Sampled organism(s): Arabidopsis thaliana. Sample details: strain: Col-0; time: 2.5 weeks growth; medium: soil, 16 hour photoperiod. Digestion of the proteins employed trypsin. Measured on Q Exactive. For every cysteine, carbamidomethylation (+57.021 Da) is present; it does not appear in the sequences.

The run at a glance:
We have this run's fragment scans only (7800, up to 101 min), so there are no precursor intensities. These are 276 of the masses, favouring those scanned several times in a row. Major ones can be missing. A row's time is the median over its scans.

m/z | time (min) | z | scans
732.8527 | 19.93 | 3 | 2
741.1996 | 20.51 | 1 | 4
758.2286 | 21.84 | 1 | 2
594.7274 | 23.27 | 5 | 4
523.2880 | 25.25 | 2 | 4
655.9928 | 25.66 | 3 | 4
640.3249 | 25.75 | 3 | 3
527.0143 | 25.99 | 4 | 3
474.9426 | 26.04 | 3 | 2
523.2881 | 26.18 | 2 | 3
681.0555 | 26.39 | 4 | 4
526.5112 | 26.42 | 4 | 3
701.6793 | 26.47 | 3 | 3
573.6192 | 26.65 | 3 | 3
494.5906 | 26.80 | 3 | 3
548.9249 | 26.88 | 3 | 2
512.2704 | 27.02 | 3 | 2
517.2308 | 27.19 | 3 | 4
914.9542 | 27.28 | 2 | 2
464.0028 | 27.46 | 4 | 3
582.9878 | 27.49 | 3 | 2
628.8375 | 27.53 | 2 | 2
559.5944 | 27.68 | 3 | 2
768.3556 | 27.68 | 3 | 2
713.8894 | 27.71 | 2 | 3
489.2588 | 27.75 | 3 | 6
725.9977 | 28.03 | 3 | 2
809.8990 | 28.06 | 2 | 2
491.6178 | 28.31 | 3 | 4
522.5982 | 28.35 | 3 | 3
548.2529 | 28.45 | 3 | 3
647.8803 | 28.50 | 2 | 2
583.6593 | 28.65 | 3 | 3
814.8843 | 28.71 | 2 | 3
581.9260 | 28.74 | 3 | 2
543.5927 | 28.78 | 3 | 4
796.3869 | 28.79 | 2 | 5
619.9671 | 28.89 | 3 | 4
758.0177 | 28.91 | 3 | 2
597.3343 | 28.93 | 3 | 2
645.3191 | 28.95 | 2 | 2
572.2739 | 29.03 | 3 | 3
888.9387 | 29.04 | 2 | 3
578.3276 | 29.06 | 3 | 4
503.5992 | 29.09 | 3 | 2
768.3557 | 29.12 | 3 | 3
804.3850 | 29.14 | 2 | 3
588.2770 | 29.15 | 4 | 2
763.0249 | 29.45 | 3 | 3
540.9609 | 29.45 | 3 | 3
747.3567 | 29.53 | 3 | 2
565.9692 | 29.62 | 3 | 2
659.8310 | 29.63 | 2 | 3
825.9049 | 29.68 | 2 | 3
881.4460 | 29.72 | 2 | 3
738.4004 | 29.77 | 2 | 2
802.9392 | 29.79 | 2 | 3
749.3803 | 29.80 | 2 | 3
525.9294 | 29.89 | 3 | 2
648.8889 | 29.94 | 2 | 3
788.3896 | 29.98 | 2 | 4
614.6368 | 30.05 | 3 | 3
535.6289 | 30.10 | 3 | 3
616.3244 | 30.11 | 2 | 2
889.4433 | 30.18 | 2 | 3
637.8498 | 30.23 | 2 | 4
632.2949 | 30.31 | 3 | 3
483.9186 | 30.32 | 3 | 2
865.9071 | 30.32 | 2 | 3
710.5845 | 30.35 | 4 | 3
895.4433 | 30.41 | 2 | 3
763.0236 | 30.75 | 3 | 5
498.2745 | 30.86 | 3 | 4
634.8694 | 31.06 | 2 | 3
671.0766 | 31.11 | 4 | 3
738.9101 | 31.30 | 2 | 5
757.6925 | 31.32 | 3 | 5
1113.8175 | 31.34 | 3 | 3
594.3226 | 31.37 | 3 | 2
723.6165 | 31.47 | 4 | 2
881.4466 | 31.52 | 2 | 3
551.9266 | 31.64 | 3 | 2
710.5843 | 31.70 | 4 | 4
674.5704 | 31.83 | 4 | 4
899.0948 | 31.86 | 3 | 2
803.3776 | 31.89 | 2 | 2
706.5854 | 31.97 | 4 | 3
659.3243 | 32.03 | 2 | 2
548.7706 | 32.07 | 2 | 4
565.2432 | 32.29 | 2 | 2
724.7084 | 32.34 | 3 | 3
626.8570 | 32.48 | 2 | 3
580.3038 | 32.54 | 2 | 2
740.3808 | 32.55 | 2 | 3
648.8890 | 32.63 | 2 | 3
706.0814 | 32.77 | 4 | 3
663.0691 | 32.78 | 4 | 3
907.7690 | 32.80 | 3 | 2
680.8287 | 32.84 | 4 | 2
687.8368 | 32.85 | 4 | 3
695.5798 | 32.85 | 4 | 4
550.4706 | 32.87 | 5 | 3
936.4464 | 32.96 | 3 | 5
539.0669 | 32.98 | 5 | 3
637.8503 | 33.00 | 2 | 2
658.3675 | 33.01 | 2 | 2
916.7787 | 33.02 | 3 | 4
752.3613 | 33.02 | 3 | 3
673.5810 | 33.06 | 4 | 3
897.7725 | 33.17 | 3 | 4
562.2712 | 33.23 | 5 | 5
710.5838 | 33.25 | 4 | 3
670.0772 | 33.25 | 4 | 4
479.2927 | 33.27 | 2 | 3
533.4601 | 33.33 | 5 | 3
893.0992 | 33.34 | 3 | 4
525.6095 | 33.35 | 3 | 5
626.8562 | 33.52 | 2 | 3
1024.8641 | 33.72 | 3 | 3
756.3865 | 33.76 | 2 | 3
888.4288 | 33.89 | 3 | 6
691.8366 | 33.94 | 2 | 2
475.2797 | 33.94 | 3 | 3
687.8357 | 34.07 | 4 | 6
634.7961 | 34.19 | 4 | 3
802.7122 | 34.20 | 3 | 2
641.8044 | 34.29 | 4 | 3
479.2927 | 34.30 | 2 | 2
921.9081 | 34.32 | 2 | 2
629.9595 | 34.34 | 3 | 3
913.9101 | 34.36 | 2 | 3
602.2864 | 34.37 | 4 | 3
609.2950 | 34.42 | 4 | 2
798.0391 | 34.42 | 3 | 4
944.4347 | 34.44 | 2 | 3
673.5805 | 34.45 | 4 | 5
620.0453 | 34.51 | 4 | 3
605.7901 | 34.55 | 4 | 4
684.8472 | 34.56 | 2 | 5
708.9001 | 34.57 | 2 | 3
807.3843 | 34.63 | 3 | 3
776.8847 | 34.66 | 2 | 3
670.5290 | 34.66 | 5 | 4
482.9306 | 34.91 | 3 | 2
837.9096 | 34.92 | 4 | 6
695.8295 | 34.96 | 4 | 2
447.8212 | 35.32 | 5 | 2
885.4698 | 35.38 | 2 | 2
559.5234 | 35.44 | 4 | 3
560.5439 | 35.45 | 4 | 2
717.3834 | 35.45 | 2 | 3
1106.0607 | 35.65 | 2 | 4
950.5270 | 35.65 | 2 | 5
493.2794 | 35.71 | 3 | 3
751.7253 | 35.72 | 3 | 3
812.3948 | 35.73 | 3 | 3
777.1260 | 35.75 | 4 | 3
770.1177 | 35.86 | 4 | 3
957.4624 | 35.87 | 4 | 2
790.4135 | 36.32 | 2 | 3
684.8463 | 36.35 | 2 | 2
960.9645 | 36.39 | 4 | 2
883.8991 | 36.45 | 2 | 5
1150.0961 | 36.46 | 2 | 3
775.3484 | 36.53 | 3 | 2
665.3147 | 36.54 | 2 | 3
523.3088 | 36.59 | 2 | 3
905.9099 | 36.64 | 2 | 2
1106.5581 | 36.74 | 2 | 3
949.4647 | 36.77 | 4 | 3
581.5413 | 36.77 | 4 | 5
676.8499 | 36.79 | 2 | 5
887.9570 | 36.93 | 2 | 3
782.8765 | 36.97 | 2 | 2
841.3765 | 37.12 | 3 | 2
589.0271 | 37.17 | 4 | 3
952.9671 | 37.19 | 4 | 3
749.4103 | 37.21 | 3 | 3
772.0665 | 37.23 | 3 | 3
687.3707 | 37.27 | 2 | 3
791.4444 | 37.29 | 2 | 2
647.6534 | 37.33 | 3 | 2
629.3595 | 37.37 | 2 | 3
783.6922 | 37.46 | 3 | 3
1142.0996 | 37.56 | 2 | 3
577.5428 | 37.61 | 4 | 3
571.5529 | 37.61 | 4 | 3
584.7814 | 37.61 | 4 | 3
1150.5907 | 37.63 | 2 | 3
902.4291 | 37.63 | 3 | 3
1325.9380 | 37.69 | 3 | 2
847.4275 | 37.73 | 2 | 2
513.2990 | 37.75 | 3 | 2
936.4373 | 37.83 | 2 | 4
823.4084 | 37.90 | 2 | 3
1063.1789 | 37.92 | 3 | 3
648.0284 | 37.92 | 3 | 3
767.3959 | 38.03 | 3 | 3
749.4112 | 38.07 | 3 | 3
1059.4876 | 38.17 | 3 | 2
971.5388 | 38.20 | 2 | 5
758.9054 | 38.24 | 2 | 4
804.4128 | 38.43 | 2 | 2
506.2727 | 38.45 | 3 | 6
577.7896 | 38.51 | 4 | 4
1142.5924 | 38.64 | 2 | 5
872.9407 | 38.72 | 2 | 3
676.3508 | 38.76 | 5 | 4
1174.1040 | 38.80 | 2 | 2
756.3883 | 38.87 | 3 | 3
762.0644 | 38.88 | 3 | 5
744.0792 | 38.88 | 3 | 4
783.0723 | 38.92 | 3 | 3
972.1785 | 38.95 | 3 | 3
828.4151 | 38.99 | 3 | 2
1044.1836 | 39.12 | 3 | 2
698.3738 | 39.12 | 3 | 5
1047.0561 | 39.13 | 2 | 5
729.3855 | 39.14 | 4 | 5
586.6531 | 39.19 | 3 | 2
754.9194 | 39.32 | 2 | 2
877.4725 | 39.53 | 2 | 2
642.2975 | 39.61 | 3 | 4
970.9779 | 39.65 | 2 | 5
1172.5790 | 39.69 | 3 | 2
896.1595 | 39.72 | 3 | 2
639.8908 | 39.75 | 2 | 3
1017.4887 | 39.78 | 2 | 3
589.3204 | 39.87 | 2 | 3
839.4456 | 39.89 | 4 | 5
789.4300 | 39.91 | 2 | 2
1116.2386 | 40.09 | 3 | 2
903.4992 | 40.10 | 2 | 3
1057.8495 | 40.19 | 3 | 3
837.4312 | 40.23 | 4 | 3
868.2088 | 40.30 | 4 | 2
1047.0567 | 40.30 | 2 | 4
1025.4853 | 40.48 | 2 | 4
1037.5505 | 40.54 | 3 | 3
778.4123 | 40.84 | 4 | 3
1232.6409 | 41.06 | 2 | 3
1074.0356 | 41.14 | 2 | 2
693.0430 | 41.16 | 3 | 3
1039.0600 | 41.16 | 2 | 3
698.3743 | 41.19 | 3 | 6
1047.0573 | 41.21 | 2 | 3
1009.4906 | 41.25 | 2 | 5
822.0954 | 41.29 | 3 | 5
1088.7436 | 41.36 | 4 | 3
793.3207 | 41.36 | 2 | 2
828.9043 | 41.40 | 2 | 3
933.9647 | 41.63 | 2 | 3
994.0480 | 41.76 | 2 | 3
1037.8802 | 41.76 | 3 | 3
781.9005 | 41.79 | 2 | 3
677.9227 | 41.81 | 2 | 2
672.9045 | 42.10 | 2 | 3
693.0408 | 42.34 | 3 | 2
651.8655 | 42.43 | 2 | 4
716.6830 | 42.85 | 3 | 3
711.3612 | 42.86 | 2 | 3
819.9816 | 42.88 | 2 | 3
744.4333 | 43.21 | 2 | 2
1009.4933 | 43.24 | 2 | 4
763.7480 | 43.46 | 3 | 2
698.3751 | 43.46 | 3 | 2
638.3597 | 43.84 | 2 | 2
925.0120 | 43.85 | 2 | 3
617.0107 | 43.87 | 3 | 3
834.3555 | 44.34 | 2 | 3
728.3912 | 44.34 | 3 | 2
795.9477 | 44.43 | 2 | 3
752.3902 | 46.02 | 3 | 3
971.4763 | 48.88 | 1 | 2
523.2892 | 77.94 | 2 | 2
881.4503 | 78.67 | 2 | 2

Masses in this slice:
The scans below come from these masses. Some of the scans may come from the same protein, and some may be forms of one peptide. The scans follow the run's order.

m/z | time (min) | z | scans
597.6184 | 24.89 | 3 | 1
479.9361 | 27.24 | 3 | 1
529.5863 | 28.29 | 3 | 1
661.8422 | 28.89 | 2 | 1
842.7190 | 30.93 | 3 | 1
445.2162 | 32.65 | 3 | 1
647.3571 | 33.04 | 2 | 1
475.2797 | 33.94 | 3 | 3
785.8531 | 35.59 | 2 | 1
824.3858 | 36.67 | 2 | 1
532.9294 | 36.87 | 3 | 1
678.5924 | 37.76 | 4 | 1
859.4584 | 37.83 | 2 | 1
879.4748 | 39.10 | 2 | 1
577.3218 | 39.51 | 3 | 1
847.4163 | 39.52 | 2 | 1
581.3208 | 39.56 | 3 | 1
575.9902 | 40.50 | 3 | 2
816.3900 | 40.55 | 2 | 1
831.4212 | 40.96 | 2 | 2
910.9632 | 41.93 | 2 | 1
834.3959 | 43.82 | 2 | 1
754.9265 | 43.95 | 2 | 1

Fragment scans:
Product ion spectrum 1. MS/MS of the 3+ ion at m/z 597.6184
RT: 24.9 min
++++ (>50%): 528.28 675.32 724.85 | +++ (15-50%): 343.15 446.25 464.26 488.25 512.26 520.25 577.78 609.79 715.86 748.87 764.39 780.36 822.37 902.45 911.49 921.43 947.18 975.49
ID: DVQVMNEGPGHVPM(ox)HK [90%]
Source protein: Phosphomethylpyrimidine synthase, chloroplastic (THIC, O82392)
Peak annotations: y6 = 764.39; y9 = 975.49; y9(2+) = 488.25; y11(2+) = 609.79; y12(2+) = 675.32; y13(2+) = 724.85; y9-64 = 911.49; y14-17(2+) = 780.36

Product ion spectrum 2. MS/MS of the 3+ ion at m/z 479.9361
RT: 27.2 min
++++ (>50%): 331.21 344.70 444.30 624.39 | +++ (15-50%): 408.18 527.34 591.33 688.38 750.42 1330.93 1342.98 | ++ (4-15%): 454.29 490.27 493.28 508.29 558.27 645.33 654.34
ID: KHLELEPM(ox)IVGR [90%]
Source protein: Phosphomethylpyrimidine synthase, chloroplastic (THIC, O82392)
Peak annotations: y3 = 331.21; y4 = 444.30; y5 = 591.33; y6 = 688.38; y6(2+) = 344.70; b4 = 508.29; b6 = 750.42; y5-64 = 527.34; y6-64 = 624.39; b4-18 = 490.27; int. HLEL = 493.28

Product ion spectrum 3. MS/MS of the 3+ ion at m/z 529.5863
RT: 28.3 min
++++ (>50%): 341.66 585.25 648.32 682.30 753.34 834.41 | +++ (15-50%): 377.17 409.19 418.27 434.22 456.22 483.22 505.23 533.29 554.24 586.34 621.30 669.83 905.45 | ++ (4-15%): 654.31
ID: (pyro)-QHPHAQAWDDALSK [99%]
Source protein: Phosphomethylpyrimidine synthase, chloroplastic (THIC, O82392)
Peak annotations: y4 = 418.27; y5 = 533.29; y6 = 648.32; y7 = 834.41; y8 = 905.45; y11(2+) = 621.30; y12(2+) = 669.83; b4 = 483.22; b5 = 554.24; b6 = 682.30; b6(2+) = 341.66; b7 = 753.34; b7(2+) = 377.17; b10(2+) = 585.25; y7-17(2+) = 409.19; a6 = 654.31; int. PHAQ = 434.22

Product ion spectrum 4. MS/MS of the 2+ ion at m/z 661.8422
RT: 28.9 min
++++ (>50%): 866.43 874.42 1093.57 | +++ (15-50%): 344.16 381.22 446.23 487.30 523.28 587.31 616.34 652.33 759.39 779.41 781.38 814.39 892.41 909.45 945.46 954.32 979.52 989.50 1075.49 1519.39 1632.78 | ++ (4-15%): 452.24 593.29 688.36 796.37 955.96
ID: TQNLSYEAQLR [99%]
Source protein: Uncharacterized protein At3g21300 (At3g21300, Q8RXV6)
Peak annotations: y4 = 487.30; y5 = 616.34; y6 = 779.41; y7 = 866.43; y8 = 979.52; y9 = 1093.57; b3 = 344.16

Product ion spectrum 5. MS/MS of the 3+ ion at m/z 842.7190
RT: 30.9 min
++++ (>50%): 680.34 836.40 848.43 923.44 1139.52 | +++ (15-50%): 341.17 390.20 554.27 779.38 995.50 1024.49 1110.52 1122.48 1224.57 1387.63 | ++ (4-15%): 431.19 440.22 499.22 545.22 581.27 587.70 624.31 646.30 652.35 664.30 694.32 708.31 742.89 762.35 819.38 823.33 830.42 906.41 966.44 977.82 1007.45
ID: VHLSGGEPAFDNYDTSGPQNVNAH [99%]
Source protein: Phosphomethylpyrimidine synthase, chloroplastic (THIC, O82392)
Peak annotations: y4 = 440.22; y5 = 554.27; y7 = 779.38; y7(2+) = 390.20; y8 = 836.40; y9 = 923.44; y10 = 1024.49; y11 = 1139.52; b7 = 680.34; b9 = 848.43; b10 = 995.50; b11 = 1110.52; b12 = 1224.57; b13 = 1387.63; b13(2+) = 694.32; y7-17 = 762.35; y8-17 = 819.38; y9-17 = 906.41; y10-17 = 1007.45; y11-17 = 1122.48; b9-18 = 830.42; int. PAFD = 431.19; int. PAFDNY = 708.31

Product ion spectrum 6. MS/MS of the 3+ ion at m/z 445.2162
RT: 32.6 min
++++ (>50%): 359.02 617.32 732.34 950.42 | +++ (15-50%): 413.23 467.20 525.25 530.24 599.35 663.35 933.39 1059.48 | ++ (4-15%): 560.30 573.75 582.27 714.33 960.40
ID: GLNVW(diox)DGFTHR [90%]
Source protein: Myrosinase 2 (TGG2, Q9C5C2) (or a close relative)
Peak annotations: y3 = 413.23; y4 = 560.30; y5 = 617.32; y6 = 732.34; y7 = 950.42; y8(2+) = 525.25; y9(2+) = 582.27; y6-18 = 714.33; y7-17 = 933.39; y7-17(2+) = 467.20; y9-17(2+) = 573.75

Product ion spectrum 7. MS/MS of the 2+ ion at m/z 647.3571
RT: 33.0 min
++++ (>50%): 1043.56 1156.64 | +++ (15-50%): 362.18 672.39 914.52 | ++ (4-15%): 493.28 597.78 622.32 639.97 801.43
ID: HLELEPMIVGR [99%]
Source protein: Phosphomethylpyrimidine synthase, chloroplastic (THIC, O82392)
Peak annotations: y6 = 672.39; y7 = 801.43; y8 = 914.52; y9 = 1043.56; y10 = 1156.64; b4 = 493.28; b5 = 622.32; b3-18 = 362.18

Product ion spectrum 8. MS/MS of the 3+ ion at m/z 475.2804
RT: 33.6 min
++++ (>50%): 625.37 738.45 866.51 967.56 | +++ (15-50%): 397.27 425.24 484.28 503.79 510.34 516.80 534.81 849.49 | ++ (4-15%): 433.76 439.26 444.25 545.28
ID: EIITTQIDILHK [99%]
Source protein: ATP-dependent zinc metalloprotease FTSH 5, chloroplastic (FTSH5, Q9FH02)
Peak annotations: y4 = 510.34; y5 = 625.37; y6 = 738.45; y7 = 866.51; y7(2+) = 433.76; y8 = 967.56; y8(2+) = 484.28; y9(2+) = 534.81; y7-17 = 849.49; b4-18 = 439.26; int. ITTQ = 444.25

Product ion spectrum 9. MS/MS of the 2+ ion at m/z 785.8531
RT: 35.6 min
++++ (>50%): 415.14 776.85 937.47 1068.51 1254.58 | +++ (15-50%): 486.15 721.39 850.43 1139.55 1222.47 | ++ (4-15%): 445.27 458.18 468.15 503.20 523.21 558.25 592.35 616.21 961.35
ID: QGMDAMSEEFNIAK [99%]
Source protein: Phosphomethylpyrimidine synthase, chloroplastic (THIC, O82392)
Peak annotations: y5 = 592.35; y6 = 721.39; y7 = 850.43; y8 = 937.47; y9 = 1068.51; y10 = 1139.55; y11 = 1254.58; b5 = 503.20; b9-18 = 961.35; b11-18 = 1222.47; precursor-18(2+) = 776.85

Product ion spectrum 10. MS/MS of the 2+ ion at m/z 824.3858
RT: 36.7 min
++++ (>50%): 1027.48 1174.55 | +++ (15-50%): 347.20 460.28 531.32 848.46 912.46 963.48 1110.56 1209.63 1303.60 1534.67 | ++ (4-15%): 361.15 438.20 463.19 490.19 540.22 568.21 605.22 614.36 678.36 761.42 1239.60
ID: LSGSEFDSFM(ox)AIAEK [99%]
Source protein: Protein disulfide isomerase-like 1-1 (PDIL1-1, Q9XI01)
Peak annotations: y3 = 347.20; y4 = 460.28; y5 = 531.32; y6 = 678.36; y8 = 912.46; y9 = 1027.48; y10 = 1174.55; y11 = 1303.60; y14 = 1534.67; y6-64 = 614.36; y7-64 = 761.42; y8-64 = 848.46; y9-64 = 963.48; y10-64 = 1110.56; y11-64 = 1239.60

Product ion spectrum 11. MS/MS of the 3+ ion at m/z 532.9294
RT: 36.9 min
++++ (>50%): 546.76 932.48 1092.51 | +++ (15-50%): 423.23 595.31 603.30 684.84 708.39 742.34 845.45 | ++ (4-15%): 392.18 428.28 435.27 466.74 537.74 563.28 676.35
ID: IDYLCSHLCFLR [99%]
Source protein: Myrosinase 2 (TGG2, Q9C5C2)
Peak annotations: y3 = 435.27; y4 = 595.31; y5 = 708.39; y6 = 845.45; y6(2+) = 423.23; y7 = 932.48; y7(2+) = 466.74; y8 = 1092.51; y8(2+) = 546.76; y9(2+) = 603.30; y10(2+) = 684.84; y11(2+) = 742.34; b3 = 392.18; y8-18(2+) = 537.74

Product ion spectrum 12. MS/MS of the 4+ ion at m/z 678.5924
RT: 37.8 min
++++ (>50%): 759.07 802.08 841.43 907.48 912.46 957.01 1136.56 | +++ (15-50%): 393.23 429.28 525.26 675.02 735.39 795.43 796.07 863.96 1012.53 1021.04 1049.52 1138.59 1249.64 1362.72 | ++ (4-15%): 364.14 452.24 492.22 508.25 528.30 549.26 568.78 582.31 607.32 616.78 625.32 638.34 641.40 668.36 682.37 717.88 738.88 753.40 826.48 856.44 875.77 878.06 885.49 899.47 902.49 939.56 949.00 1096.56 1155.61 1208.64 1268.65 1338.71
ID: SGYEAYQVSHNLLLSHAYAVDAFR [99%]
Source protein: Beta-D-glucopyranosyl abscisate beta-glucosidase (BGLU18, Q9SE50)
Peak annotations: y3 = 393.23; y4 = 508.25; y5 = 607.32; y7 = 841.43; y8 = 912.46; y9 = 1049.52; y9(2+) = 525.26; y10 = 1136.56; y10(2+) = 568.78; y11 = 1249.64; y11(2+) = 625.32; y12 = 1362.72; y14(2+) = 795.43; y15(2+) = 863.96; y16(2+) = 907.48; y17(2+) = 957.01; y17(3+) = 638.34; y18(2+) = 1021.04; y19(3+) = 735.39; y20(3+) = 759.07; y21(3+) = 802.08; y22(3+) = 856.44; y18-17(2+) = 1012.53

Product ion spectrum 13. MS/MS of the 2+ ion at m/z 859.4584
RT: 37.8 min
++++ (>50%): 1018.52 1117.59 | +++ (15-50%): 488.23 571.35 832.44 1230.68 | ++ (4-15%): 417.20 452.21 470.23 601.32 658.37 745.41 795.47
ID: ALSSEIVWSSSPDVLK [90%]
Source protein: Alpha/beta-Hydrolases superfamily protein (MAB16.20, F4K2Y3)
Peak annotations: y5 = 571.35; y6 = 658.37; y7 = 745.41; y8 = 832.44; y9 = 1018.52; y10 = 1117.59; y11 = 1230.68; b5 = 488.23; b6 = 601.32; b5-18 = 470.23; int. LSSE = 417.20

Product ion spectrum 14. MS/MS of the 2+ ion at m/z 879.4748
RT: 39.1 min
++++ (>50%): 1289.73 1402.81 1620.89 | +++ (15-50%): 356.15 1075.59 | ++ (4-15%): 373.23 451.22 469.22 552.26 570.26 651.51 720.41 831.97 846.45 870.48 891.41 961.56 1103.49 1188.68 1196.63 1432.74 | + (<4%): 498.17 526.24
ID: HW(diox)ITINQLFTVPTR [90%]
Source protein: Myrosinase 2 (TGG2, Q9C5C2)
Peak annotations: y6 = 720.41; y9 = 1075.59; y10 = 1188.68; y11 = 1289.73; y12 = 1402.81; y13 = 1620.89; b3 = 469.22; b4-18 = 552.26; precursor-18(2+) = 870.48

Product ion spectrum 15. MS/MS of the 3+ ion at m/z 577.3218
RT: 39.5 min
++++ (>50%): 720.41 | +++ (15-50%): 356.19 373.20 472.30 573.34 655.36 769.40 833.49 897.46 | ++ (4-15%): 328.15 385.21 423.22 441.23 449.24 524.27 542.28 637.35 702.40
ID: HW(kyn)ITINQLFTVPTR [90%]
Source protein: Myrosinase 2 (TGG2, Q9C5C2)
Peak annotations: y4 = 472.30; y5 = 573.34; y6 = 720.41; y7 = 833.49; b2 = 328.15; b3 = 441.23; b4 = 542.28; b5 = 655.36; b6 = 769.40; b6(2+) = 385.21; b7 = 897.46; b7(2+) = 449.24; y3-17 = 356.19; y6-18 = 702.40; b3-18 = 423.22; b4-18 = 524.27; b5-18 = 637.35

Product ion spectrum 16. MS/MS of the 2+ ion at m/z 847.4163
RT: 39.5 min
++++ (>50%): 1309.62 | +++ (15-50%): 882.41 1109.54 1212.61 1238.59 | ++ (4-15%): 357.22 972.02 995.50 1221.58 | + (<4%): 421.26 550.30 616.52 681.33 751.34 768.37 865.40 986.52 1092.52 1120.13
ID: VDGIAENLNW(diox)EVFR [90%]
Source protein: Phosphomethylpyrimidine synthase, chloroplastic (THIC, O82392)
Peak annotations: y3 = 421.26; y4 = 550.30; y5 = 768.37; y6 = 882.41; y7 = 995.50; y8 = 1109.54; y9 = 1238.59; y10 = 1309.62; y5-17 = 751.34; y6-17 = 865.40; y8-17 = 1092.52; y9-17 = 1221.58; b7-18 = 681.33

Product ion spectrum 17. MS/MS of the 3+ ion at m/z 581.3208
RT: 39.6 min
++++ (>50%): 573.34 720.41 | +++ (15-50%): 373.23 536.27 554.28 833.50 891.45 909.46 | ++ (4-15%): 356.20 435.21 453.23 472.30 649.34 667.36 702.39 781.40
Compared with scan 15, this peptide measures about 12.00 Da heavier. Recurring here: that scan's y4, y5, y6 and y7. Shifted by that mass: scan 15's b3 to 453.23, b4 to 554.28, b5 to 667.36, b6 to 781.40, b7 to 909.46.
ID: HW(ox)ITINQLFTVPTR [50%]; or H(ox)WITINQLFTVPTR [25%]; or none of these [25%]
Source protein: Myrosinase 2 (TGG2, Q9C5C2), if the peptide is right
Peak annotations under the best match: y4 = 472.30; y5 = 573.34; y6 = 720.41; y7 = 833.50; b3 = 453.23; b4 = 554.28; b5 = 667.36; b6 = 781.40; b7 = 909.46; y3-17 = 356.20; y6-18 = 702.39; b4-18 = 536.27; b5-18 = 649.34; b7-18 = 891.45

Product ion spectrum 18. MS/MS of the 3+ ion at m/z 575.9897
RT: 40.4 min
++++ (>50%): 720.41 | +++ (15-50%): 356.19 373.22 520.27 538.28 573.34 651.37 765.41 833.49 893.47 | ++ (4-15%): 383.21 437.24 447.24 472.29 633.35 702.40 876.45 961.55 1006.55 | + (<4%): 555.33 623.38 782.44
Relative to scan 15, this peptide measures about 4.00 Da lighter. Recurring here: scan 15's y4, y5, y6 and y7. Moved by the same mass, divided by the ion's charge: scan 15's b4 to 538.28, b5 to 651.37, b6 to 765.41, b6(2+) to 383.21, b7 to 893.47.
ID: HWITINQLFTVPTR [99%]
Source protein: Myrosinase 2 (TGG2, Q9C5C2)
Peak annotations: y3 = 373.22; y4 = 472.29; y5 = 573.34; y6 = 720.41; y7 = 833.49; y8 = 961.55; b4 = 538.28; b5 = 651.37; b6 = 765.41; b6(2+) = 383.21; b7 = 893.47; b7(2+) = 447.24; b8 = 1006.55; y3-17 = 356.19; y5-18 = 555.33; y6-18 = 702.40; b4-18 = 520.27; b5-18 = 633.35; b7-17 = 876.45

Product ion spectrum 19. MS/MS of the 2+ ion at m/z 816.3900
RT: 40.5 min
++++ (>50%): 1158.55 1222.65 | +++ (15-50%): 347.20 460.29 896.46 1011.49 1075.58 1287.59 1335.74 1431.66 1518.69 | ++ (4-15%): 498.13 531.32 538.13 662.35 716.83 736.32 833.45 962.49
Compared with scan 10, the neutral mass is about 15.99 Da lighter. Recurring here: that scan's y3 and y5. Shifted by that mass: that scan's y6 to 662.35, y8 to 896.46, y9 to 1011.49, y10 to 1158.55, y11 to 1287.59.
ID: LSGSEFDSFMAIAEK [99%]
Source protein: Protein disulfide isomerase-like 1-1 (PDIL1-1, Q9XI01)
Peak annotations: y3 = 347.20; y5 = 531.32; y6 = 662.35; y8 = 896.46; y9 = 1011.49; y10 = 1158.55; y11 = 1287.59; y13 = 1431.66; y14 = 1518.69; b7 = 736.32

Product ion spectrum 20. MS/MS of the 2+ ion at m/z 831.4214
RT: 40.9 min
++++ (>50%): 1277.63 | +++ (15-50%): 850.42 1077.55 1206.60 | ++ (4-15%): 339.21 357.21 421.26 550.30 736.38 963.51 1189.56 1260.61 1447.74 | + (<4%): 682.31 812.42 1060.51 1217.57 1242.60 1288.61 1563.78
Relative to scan 16, this peptide measures about 31.99 Da lighter. Shared peaks include scan 16's y3 and y4. Moved by the same mass: scan 16's y5 to 736.38, y6 to 850.42, y7 to 963.51, y8 to 1077.55, y9 to 1206.60.
ID: VDGIAENLNWEVFR [99%]
Source protein: Phosphomethylpyrimidine synthase, chloroplastic (THIC, O82392)
Peak annotations: y3 = 421.26; y4 = 550.30; y5 = 736.38; y6 = 850.42; y7 = 963.51; y8 = 1077.55; y9 = 1206.60; y10 = 1277.63; y12 = 1447.74; b8 = 812.42; y9-17 = 1189.56; y10-17 = 1260.61; b7-17 = 682.31

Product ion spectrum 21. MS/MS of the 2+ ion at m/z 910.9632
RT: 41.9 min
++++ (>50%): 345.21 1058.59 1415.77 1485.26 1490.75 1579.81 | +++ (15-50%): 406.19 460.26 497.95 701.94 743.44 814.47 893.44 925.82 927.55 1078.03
ID: NQYEDLMLAGIIDPTK [90%]
Source protein: Chaperonin 60 subunit beta 4, chloroplastic (CPN60B4, Q9C667)
Peak annotations: y3 = 345.21; y7 = 743.44; y8 = 814.47; y9 = 927.55; y10 = 1058.59; y13 = 1415.77

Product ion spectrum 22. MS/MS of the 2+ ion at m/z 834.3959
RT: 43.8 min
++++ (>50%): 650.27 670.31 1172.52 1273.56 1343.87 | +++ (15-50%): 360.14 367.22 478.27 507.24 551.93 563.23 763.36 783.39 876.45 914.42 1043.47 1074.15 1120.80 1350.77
ID: (pyro)-QGIITEEMLYCATR [99%]
Source protein: Phosphomethylpyrimidine synthase, chloroplastic (THIC, O82392)
Peak annotations: y4 = 507.24; y5 = 670.31; y6 = 783.39; y7 = 914.42; y8 = 1043.47; y9 = 1172.52; y10 = 1273.56; b5-18 = 478.27

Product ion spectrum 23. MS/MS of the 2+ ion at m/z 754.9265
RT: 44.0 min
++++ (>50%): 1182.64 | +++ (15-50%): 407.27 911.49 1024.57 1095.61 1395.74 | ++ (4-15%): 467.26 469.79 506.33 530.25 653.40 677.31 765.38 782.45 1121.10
ID: IGGVSAIEEFVFLK [99%]
Source protein: D-3-phosphoglycerate dehydrogenase 2, chloroplastic (PGDH2, O04130)
Peak annotations: y3 = 407.27; y4 = 506.33; y5 = 653.40; y6 = 782.45; y7 = 911.49; y8 = 1024.57; y9 = 1095.61; y10 = 1182.64; y13 = 1395.74; b6-18 = 467.26

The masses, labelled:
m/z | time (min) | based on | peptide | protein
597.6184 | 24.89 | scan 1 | DVQVMNEGPGHVPM(ox)HK | THIC
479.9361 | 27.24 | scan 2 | KHLELEPM(ox)IVGR | THIC
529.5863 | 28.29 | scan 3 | (pyro)-QHPHAQAWDDALSK | THIC
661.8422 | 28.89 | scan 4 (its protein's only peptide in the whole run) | TQNLSYEAQLR | Uncharacterized protein At3g21300 (Q8RXV6) (rests on one peptide)
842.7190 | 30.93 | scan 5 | VHLSGGEPAFDNYDTSGPQNVNAH | THIC
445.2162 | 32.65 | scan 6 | GLNVW(diox)DGFTHR | TGG2 (or a close relative)
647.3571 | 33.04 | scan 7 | HLELEPMIVGR | THIC
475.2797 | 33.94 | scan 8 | EIITTQIDILHK | FTSH5
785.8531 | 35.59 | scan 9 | QGMDAMSEEFNIAK | THIC
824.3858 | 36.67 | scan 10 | LSGSEFDSFM(ox)AIAEK | PDIL1-1
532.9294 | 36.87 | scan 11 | IDYLCSHLCFLR | TGG2
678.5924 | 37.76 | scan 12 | SGYEAYQVSHNLLLSHAYAVDAFR | BGLU18
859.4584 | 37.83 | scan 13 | ALSSEIVWSSSPDVLK | MAB16.20
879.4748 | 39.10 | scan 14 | HW(diox)ITINQLFTVPTR | TGG2
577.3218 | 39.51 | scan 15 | HW(kyn)ITINQLFTVPTR | TGG2
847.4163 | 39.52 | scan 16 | VDGIAENLNW(diox)EVFR | THIC
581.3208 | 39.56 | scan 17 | HW(ox)ITINQLFTVPTR (uncertain) | TGG2, if the peptide is right
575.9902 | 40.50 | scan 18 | HWITINQLFTVPTR | TGG2
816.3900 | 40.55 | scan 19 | LSGSEFDSFMAIAEK | PDIL1-1
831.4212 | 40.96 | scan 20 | VDGIAENLNWEVFR | THIC
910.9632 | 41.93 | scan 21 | NQYEDLMLAGIIDPTK | CPN60B4
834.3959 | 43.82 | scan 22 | (pyro)-QGIITEEMLYCATR | THIC
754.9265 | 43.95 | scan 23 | IGGVSAIEEFVFLK | PGDH2

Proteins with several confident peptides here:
- Scans 1, 2, 3, 5, 7, 9, 16, 20 and 22: 8 peptides of Phosphomethylpyrimidine synthase, chloroplastic (THIC, O82392). These scans cover residues 118-141, 171-184, 208-219, 292-305, 416-431, 518-531 and 604-617 of its 644 residues.
- Scans 6, 11, 14, 15 and 18: 3 peptides of Myrosinase 2 (TGG2, Q9C5C2). These scans cover residues 77-87, 211-224 and 452-463 of its 547 residues. 1 of the peptides could also come from a close relative. Scan 17 may belong here too.